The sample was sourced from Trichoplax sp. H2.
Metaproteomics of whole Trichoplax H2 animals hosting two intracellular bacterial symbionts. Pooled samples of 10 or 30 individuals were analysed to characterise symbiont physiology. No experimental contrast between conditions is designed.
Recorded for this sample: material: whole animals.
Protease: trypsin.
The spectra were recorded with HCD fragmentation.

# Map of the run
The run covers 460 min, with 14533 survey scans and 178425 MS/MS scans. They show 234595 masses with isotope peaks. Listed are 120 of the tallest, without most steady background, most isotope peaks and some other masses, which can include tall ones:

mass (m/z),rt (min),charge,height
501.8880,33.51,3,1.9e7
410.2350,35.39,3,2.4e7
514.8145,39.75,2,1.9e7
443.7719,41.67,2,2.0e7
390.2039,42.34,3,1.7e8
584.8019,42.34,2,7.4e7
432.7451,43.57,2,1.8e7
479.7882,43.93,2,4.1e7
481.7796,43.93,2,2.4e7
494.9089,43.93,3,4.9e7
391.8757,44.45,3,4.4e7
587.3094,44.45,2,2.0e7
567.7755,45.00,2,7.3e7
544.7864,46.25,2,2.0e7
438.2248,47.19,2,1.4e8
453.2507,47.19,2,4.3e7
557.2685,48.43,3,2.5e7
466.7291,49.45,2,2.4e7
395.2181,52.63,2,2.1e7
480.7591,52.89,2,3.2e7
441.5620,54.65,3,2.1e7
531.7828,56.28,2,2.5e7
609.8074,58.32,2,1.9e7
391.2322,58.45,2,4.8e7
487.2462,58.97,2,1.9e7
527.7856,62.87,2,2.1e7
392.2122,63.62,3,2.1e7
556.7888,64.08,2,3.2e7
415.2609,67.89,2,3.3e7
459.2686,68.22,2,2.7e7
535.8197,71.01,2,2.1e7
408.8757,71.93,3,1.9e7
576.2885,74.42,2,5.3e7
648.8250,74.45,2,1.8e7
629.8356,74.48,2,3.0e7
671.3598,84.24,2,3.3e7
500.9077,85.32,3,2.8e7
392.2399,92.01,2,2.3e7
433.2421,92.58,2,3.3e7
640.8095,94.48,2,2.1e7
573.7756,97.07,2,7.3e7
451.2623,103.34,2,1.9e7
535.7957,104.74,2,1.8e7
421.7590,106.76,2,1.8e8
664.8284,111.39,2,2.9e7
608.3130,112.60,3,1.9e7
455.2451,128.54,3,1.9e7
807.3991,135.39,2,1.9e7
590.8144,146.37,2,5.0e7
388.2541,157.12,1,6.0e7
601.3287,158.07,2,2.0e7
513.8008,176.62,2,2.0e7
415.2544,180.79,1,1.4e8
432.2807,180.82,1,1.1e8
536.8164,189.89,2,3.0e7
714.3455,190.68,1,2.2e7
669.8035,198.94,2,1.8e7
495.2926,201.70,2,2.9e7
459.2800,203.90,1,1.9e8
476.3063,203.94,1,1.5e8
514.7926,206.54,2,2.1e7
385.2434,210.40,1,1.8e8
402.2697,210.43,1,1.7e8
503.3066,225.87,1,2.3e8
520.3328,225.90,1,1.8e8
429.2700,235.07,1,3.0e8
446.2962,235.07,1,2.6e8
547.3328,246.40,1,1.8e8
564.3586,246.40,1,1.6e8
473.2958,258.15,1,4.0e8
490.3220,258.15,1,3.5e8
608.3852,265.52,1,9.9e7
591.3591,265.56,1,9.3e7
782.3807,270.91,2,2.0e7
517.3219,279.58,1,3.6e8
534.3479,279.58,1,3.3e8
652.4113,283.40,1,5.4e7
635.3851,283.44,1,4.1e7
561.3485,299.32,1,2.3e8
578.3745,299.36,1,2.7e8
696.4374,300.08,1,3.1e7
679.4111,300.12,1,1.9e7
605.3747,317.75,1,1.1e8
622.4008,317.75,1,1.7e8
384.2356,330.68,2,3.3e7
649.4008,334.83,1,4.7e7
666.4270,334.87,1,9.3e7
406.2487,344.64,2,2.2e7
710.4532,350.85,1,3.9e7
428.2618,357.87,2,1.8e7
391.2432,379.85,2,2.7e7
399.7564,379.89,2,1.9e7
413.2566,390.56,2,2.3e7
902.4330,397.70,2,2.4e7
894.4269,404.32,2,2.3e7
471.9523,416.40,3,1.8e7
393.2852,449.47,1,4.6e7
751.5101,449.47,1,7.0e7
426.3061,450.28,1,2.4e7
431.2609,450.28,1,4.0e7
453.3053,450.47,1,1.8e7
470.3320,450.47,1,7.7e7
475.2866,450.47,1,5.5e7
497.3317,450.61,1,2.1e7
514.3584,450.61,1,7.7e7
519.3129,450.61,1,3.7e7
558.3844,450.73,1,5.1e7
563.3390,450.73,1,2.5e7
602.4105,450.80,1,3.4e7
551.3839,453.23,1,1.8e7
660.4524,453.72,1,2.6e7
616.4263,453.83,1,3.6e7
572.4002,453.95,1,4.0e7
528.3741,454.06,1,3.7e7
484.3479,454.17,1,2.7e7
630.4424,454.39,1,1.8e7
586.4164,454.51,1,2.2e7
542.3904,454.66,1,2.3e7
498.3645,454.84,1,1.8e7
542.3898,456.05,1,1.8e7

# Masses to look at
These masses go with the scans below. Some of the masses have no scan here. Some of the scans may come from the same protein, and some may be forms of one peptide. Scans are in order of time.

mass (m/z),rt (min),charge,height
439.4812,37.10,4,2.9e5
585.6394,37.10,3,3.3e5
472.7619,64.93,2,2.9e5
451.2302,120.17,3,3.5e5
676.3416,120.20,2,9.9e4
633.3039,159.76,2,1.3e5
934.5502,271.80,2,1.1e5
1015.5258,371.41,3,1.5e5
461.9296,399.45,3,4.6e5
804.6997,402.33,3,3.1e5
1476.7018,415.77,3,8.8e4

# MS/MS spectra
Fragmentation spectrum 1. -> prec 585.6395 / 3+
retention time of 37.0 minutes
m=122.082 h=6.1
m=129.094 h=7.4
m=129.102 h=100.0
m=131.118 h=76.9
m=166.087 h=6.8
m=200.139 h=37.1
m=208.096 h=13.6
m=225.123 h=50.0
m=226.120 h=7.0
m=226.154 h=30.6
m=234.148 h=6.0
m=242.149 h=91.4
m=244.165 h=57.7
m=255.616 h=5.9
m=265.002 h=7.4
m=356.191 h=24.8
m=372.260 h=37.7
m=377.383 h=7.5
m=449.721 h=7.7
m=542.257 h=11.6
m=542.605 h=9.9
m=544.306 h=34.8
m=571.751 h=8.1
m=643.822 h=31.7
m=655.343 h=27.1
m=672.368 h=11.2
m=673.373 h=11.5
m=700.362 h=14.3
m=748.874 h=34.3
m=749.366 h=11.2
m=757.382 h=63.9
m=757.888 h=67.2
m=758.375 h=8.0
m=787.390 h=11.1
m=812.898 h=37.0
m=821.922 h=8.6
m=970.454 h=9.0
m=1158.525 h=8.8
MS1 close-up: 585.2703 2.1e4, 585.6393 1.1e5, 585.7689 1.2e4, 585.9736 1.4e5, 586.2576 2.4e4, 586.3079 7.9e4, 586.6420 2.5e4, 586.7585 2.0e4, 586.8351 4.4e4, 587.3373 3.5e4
Call: LQNIKQDQDQGDKPK [firm]
Protein: Small integral membrane protein 15 (TRIADDRAFT_60436, B3S875, Trichoplax adhaerens)
Peaks accounted for: y1-H2O = 129.102 | b2-NH3 = 225.123 | y2-H2O = 226.154 | b2 = 242.149 | y2 = 244.165 | b3 = 356.191 | y3 = 372.260 | y8-NH3²⁺ = 449.721 | y5 = 544.306 | y11²⁺ = 643.822 | y6-NH3 = 655.343 | y6 = 672.368 | y12²⁺ = 700.362 | y13-NH3²⁺ = 748.874 | y13²⁺ = 757.382 | y13²⁺ 13C = 757.888 | y7 = 787.390 | y14-NH3²⁺ = 812.898 | y10 = 1158.525

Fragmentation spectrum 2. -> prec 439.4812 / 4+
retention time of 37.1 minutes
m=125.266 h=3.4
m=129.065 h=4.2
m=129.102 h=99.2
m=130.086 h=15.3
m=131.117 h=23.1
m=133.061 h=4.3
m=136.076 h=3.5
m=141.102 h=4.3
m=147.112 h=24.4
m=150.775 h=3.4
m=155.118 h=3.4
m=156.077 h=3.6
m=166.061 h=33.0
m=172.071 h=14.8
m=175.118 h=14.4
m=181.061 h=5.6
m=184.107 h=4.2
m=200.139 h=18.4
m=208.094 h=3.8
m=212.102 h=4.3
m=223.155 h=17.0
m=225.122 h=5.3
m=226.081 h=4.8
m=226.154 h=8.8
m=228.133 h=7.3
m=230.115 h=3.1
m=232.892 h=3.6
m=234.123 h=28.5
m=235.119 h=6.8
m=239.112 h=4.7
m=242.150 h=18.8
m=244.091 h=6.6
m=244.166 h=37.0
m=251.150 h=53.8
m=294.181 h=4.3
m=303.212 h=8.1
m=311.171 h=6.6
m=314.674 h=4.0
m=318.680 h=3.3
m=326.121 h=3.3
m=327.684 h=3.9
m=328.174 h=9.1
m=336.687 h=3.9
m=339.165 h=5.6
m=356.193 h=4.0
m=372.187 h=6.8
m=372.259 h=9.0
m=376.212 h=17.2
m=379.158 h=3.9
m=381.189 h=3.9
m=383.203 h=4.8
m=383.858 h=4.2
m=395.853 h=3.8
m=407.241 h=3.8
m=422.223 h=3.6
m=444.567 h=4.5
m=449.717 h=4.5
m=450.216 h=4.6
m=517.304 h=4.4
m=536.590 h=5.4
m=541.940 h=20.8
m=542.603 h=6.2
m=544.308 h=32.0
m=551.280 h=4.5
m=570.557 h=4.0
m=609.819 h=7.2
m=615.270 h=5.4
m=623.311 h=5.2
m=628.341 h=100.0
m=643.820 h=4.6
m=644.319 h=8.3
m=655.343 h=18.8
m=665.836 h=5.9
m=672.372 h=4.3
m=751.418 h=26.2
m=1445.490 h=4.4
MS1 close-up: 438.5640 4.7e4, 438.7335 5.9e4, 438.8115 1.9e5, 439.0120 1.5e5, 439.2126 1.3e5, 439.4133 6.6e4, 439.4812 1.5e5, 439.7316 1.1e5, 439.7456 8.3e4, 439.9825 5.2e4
Same neutral mass as scan 1, in a different charge state and at about the same time. The peaks in common include scan 1's b2, b3, y2, y3, y5, y6 and y11²⁺.
Call: LQNIKQDQDQGDKPK [firm]
Protein: Small integral membrane protein 15 (TRIADDRAFT_60436, B3S875, Trichoplax adhaerens)
Peaks accounted for: y1-H2O = 129.102 | y1-NH3 = 130.086 | y1 = 147.112 | b2-NH3 = 225.122 | y2-H2O = 226.154 | b2 = 242.150 | y2 = 244.166 | y6-H2O²⁺ = 327.684 | y6-NH3²⁺ = 328.174 | y6²⁺ = 336.687 | b3-NH3 = 339.165 | b3 = 356.193 | int. KQD = 372.187 | y3 = 372.259 | y8-NH3²⁺ = 449.717 | y8-NH3²⁺ 13C = 450.216 | y5 = 544.308 | y11²⁺ = 643.820 | y6-NH3 = 655.343 | y6 = 672.372

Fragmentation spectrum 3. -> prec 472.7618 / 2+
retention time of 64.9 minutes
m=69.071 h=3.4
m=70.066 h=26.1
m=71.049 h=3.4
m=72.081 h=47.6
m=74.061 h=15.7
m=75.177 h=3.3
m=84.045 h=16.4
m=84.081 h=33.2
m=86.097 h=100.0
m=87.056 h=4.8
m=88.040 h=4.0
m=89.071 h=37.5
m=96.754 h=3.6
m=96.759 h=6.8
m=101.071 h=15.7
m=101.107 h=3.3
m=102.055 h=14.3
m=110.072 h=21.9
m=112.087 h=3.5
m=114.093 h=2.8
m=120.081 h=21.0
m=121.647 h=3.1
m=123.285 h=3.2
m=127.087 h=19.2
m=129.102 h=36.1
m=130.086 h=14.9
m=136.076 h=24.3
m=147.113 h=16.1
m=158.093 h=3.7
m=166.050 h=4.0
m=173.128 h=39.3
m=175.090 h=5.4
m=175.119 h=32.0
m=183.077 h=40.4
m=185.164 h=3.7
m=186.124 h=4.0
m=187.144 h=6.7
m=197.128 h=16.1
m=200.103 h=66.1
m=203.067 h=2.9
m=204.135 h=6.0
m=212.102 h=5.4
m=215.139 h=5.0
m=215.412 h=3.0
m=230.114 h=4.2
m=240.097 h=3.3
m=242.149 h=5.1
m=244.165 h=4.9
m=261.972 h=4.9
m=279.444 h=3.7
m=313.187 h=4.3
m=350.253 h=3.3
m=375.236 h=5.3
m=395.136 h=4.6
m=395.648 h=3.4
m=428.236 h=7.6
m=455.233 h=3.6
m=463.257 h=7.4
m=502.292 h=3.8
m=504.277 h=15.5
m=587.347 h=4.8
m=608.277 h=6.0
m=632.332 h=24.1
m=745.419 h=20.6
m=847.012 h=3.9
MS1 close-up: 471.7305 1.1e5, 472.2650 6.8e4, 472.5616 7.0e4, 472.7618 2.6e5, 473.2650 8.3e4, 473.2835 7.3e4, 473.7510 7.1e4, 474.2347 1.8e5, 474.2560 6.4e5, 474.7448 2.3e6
Call: AQIQESLR [firm]
Protein: Large ribosomal subunit protein mL42 (TRIADDRAFT_55397, B3RUS7, Trichoplax adhaerens)
Peaks accounted for: imm. E-H2O = 84.045 | imm. L/I = 86.097 | imm. Q = 101.071 | imm. E = 102.055 | imm. R-NH3 = 112.087 | y1-NH3 = 158.093 | y1 = 175.119 | b2-NH3 = 183.077 | b2 = 200.103 | b3 = 313.187 | y3 = 375.236 | y7-H2O²⁺ = 428.236 | y4 = 504.277 | y5 = 632.332 | y6 = 745.419

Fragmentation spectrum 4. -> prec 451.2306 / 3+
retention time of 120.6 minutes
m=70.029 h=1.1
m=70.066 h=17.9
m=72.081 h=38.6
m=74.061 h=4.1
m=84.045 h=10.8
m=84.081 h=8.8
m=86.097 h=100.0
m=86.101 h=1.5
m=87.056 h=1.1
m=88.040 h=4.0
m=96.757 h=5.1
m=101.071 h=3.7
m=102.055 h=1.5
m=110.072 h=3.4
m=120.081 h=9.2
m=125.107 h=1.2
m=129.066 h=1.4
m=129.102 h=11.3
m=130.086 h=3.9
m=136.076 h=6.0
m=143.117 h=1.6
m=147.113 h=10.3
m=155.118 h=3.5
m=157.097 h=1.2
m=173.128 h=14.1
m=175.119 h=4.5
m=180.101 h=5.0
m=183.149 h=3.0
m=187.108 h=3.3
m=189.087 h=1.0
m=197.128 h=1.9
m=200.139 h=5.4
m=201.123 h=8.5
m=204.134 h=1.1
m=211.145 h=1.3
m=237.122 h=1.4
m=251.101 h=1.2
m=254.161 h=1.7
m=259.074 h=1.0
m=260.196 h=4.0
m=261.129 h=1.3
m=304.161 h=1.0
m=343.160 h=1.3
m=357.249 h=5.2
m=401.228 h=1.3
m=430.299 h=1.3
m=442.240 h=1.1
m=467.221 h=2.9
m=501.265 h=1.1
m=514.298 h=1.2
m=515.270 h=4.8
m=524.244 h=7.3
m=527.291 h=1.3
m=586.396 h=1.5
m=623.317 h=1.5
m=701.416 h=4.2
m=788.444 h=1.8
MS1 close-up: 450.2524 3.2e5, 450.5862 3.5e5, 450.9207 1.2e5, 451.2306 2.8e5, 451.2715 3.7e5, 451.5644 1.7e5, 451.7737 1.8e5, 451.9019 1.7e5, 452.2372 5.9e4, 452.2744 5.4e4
Call: RPFNVDVGYER [good]
Protein: Actin-related protein 3 (TRIADDRAFT_22766, B3RR76, Trichoplax adhaerens)
Peaks accounted for: imm. P = 70.066 | imm. V = 72.081 | imm. E-H2O = 84.045 | imm. N = 87.056 | imm. D = 88.040 | imm. E = 102.055 | imm. F = 120.081 | imm. Y = 136.076 | y1 = 175.119 | b2 = 254.161 | y2 = 304.161 | b3 = 401.228 | y3 = 467.221 | b4 = 515.270 | y4 = 524.244 | y5 = 623.317

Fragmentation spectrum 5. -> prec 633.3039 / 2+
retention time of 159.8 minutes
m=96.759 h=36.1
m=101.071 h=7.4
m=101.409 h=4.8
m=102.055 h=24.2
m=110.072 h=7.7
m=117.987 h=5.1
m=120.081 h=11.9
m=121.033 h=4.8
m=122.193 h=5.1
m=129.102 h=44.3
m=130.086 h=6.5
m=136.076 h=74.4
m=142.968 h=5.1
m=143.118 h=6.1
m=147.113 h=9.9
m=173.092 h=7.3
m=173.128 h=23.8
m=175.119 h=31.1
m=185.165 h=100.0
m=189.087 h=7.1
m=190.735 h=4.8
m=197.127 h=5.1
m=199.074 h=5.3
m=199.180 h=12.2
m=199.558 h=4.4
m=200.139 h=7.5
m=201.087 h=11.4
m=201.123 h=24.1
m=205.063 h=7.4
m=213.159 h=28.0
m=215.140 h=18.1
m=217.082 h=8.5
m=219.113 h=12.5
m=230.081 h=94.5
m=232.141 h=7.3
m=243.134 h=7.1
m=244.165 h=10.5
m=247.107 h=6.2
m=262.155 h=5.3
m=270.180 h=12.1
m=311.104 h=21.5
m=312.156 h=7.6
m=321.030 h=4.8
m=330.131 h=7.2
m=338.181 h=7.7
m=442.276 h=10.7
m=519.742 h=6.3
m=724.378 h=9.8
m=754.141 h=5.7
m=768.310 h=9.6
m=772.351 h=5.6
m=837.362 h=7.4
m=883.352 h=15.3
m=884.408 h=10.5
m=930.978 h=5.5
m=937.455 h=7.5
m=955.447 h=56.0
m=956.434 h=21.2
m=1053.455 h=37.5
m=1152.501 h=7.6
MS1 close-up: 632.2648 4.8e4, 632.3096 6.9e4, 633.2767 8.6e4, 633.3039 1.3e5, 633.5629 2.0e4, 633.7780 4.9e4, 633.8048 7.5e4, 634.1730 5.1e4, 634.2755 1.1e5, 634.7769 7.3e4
Call: VIGLDEADYDR [firm]
Protein: Ubiquitin carboxyl-terminal hydrolase 7 (TRIADDRAFT_21658, B3RQ40, Trichoplax adhaerens)
Peaks accounted for: imm. E = 102.055 | imm. Y = 136.076 | y1 = 175.119 | a2 = 185.165 | b2 = 213.159 | b3 = 270.180 | y6 = 768.310 | y7 = 883.352 | y9 = 1053.455

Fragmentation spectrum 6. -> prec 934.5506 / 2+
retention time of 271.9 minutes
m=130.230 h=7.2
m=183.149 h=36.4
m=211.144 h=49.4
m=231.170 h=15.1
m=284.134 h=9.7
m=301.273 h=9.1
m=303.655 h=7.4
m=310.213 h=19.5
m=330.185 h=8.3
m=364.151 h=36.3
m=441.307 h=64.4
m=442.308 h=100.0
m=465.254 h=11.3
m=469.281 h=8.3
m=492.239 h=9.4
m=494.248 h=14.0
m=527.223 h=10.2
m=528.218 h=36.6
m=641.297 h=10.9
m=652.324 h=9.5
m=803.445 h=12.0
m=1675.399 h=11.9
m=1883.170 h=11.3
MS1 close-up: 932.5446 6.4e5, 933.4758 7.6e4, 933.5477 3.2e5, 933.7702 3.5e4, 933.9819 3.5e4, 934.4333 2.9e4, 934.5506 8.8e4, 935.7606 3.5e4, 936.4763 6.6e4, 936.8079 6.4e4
Call: LPSGGTGKLRLLEVVSNK [tentative]
Protein: Ubiquitin carboxyl-terminal hydrolase 7 (TRIADDRAFT_21658, B3RQ40, Trichoplax adhaerens), if the peptide is right
Peaks accounted for: a2 = 183.149 | b2 = 211.144

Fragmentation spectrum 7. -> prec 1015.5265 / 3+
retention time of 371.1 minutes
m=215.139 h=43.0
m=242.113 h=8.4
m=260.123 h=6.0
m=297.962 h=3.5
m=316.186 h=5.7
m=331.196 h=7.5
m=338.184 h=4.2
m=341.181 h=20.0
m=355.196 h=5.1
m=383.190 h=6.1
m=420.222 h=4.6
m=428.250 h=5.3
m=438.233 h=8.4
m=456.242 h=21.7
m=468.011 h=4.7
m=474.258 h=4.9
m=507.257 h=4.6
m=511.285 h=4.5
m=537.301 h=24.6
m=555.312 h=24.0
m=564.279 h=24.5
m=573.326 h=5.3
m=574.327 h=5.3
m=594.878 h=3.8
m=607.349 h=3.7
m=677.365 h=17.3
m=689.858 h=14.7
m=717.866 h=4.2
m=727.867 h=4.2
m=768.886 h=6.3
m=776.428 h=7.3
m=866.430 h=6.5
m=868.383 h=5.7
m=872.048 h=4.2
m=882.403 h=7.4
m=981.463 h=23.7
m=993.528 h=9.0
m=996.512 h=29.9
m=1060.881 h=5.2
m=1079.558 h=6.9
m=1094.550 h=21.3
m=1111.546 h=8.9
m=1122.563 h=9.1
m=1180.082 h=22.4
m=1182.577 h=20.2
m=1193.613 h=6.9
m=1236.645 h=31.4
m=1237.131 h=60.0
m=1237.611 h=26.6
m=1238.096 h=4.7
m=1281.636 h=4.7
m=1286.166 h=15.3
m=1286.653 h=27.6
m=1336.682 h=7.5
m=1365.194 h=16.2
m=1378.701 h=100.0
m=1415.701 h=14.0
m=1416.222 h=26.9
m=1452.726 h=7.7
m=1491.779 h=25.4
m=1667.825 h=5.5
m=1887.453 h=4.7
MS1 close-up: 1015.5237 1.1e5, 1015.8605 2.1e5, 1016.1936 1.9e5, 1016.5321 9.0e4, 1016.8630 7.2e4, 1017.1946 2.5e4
Call: TLTGTVIDSGDGVTHVIPVADGYVIGSC[+57.0215]IK [firm]
Protein: Actin-related protein 3 (TRIADDRAFT_22766, B3RR76, Trichoplax adhaerens)
Peaks accounted for: b2 = 215.139 | int. TGT-H2O = 242.113 | int. TGT = 260.123 | b3 = 316.186 | int. VTH = 338.184 | b4-H2O = 355.196 | int. PVAD = 383.190 | y3 = 420.222 | b5-H2O = 456.242 | b5 = 474.258 | y4 = 507.257 | b6-H2O = 555.312 | y5 = 564.279 | b6 = 573.326 | y6 = 677.365 | y13²⁺ = 689.858 | b15²⁺ = 727.867 | y7 = 776.428 | y9 = 996.512 | y10 = 1111.546 | y22²⁺ = 1122.563 | y23²⁺ = 1180.082 | y11 = 1182.577 | y24²⁺ = 1236.645 | y12 = 1281.636 | y25²⁺ = 1286.166 | y26²⁺ = 1336.682 | y27²⁺ = 1365.194 | y13 = 1378.701 | y28²⁺ = 1415.701 | y14 = 1491.779

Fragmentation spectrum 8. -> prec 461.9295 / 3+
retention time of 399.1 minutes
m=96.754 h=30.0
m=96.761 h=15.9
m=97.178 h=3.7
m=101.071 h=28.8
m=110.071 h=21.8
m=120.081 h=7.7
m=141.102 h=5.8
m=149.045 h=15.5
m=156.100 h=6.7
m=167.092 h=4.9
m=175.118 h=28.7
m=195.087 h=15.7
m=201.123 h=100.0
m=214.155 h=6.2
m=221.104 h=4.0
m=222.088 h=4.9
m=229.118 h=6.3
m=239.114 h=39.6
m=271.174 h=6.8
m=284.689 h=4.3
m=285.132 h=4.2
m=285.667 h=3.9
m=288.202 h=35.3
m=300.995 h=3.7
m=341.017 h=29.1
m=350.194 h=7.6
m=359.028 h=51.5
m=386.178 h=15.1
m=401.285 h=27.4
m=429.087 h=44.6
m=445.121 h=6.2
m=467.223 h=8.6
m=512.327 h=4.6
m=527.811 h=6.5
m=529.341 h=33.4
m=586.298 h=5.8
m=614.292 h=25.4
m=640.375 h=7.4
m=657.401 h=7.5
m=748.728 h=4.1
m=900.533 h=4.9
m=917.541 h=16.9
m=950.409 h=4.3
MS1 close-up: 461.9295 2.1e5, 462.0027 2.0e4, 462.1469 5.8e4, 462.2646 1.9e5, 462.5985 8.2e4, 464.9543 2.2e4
Call: DITHFIQQILR [firm]
Protein: Actin-related protein 3 (TRIADDRAFT_22766, B3RR76, Trichoplax adhaerens)
Peaks accounted for: imm. Q = 101.071 | imm. H = 110.071 | imm. F = 120.081 | y1 = 175.118 | a2 = 201.123 | int. TH-H2O = 221.104 | b2 = 229.118 | int. TH = 239.114 | y2-NH3 = 271.174 | int. HF = 285.132 | y2 = 288.202 | int. THF = 386.178 | y3 = 401.285 | b4 = 467.223 | y8²⁺ = 527.811 | y4 = 529.341 | a5 = 586.298 | b5 = 614.292 | y5-NH3 = 640.375 | y5 = 657.401 | y7-NH3 = 900.533 | y7 = 917.541

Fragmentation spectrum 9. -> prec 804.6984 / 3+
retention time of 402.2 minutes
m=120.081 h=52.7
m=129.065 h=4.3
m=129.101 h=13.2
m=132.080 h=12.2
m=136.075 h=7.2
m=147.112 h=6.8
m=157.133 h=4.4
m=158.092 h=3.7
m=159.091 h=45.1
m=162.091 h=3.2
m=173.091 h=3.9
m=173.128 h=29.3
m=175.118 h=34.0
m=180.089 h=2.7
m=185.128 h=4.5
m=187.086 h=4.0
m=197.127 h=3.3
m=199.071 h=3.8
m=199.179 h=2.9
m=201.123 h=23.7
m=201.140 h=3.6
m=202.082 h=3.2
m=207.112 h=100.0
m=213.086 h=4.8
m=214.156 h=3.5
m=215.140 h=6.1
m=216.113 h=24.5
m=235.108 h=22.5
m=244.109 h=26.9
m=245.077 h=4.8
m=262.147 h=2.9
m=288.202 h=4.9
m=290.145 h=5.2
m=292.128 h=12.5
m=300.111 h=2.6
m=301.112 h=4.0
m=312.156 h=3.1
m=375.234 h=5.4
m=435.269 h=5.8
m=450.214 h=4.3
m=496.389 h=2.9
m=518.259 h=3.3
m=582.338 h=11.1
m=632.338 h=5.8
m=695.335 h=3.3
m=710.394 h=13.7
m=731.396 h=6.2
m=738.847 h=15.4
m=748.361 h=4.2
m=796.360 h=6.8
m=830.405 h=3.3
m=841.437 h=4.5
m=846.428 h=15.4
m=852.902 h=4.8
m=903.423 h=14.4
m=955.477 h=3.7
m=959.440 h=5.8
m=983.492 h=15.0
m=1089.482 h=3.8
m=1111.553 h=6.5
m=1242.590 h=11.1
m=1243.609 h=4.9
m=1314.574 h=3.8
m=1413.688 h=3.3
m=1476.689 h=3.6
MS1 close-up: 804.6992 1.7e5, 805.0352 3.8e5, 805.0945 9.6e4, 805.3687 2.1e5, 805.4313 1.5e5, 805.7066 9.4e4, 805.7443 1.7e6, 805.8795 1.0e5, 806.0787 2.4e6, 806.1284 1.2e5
Call: SFGWETLDSFMQHDVQELSR [good]
Protein: Ubiquitin carboxyl-terminal hydrolase 7 (TRIADDRAFT_21658, B3RQ40, Trichoplax adhaerens)
Peaks accounted for: imm. F = 120.081 | y1-NH3 = 158.092 | imm. W = 159.091 | y1 = 175.118 | int. TL-H2O = 197.127 | a2 = 207.112 | int. TL = 215.140 | int. GW-CO = 216.113 | b2 = 235.108 | int. GW = 244.109 | y2 = 262.147 | b3 = 292.128 | y3 = 375.234 | y5 = 632.338 | y11²⁺ = 695.335 | y6 = 731.396 | y12²⁺ = 738.847 | y13²⁺ = 796.360 | y7 = 846.428 | y14²⁺ = 852.902 | y15²⁺ = 903.423 | y16-NH3²⁺ = 959.440 | y8 = 983.492 | y18²⁺ = 1089.482 | y9 = 1111.553 | y10 = 1242.590 | y12 = 1476.689
Likely co-fragmented peptide: SILGTHFDLIDDENMQFFIR, 3+, precursor 804.40. Ions: b2 = 201.123 | y2 = 288.202 | y3 = 435.269 | y4 = 582.338 | y5 = 710.394 | y6 = 841.437 | y7 = 955.477 | y10 = 1314.574

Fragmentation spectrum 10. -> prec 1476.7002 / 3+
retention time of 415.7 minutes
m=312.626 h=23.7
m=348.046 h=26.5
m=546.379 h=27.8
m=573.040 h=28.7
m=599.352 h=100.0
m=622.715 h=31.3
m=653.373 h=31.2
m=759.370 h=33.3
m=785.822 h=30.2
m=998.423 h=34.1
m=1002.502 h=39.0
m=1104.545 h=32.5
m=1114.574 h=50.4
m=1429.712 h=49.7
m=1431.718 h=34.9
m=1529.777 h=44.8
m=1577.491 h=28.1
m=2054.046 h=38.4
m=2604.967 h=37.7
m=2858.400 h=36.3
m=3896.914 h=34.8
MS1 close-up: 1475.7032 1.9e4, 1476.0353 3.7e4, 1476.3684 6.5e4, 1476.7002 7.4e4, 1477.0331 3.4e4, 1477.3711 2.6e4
Call: FLGPEIYFHPEFC[+57.0215]NEDFQTPISEVVDTVIQNC[+57.0215]PIDVR at M+3 [tentative]
Protein: Actin-related protein 3 (TRIADDRAFT_22766, B3RR76, Trichoplax adhaerens), if the peptide is right
Peaks accounted for: y5 = 599.352 | y6 = 759.370 | b16²⁺ = 998.423 | b9 = 1104.545 | y9 = 1114.574 | y12 = 1429.712 | y18 = 2054.046

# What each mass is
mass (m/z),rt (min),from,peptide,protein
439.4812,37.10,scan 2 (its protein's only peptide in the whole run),LQNIKQDQDQGDKPK,Small integral membrane protein 15 (B3S875) (rests on one peptide)
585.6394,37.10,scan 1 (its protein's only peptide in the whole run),LQNIKQDQDQGDKPK,Small integral membrane protein 15 (B3S875) (rests on one peptide)
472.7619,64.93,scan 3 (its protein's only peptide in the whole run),AQIQESLR,Large ribosomal subunit protein mL42 (B3RUS7) (rests on one peptide)
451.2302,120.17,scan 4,RPFNVDVGYER,Actin-related protein 3 (B3RR76)
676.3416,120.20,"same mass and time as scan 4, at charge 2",RPFNVDVGYER,Actin-related protein 3 (B3RR76)
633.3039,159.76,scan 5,VIGLDEADYDR,Ubiquitin carboxyl-terminal hydrolase 7 (B3RQ40)
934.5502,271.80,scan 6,LPSGGTGKLRLLEVVSNK (only a guess),"Ubiquitin carboxyl-terminal hydrolase 7 (B3RQ40), if the peptide is right"
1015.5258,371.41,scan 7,TLTGTVIDSGDGVTHVIPVADGYVIGSC[+57.0215]IK,Actin-related protein 3 (B3RR76)
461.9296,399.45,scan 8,DITHFIQQILR,Actin-related protein 3 (B3RR76)
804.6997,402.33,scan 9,SFGWETLDSFMQHDVQELSR,Ubiquitin carboxyl-terminal hydrolase 7 (B3RQ40)
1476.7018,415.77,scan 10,FLGPEIYFHPEFC[+57.0215]NEDFQTPISEVVDTVIQNC[+57.0215]PIDVR at M+3 (uncertain),"Actin-related protein 3 (B3RR76), if the peptide is right"

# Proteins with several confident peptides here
- Scans 4, 7 and 8: 3 peptides of Actin-related protein 3 (TRIADDRAFT_22766, B3RR76, Trichoplax adhaerens). These scans cover residues 158-187, 195-205 and 261-271 of its 414 residues. Scan 10 may belong here too.
- Scans 5 and 9: 2 peptides of Ubiquitin carboxyl-terminal hydrolase 7 (TRIADDRAFT_21658, B3RQ40, Trichoplax adhaerens). These scans cover residues 222-241 and 575-585 of its 1039 residues. Scan 6 may belong here too.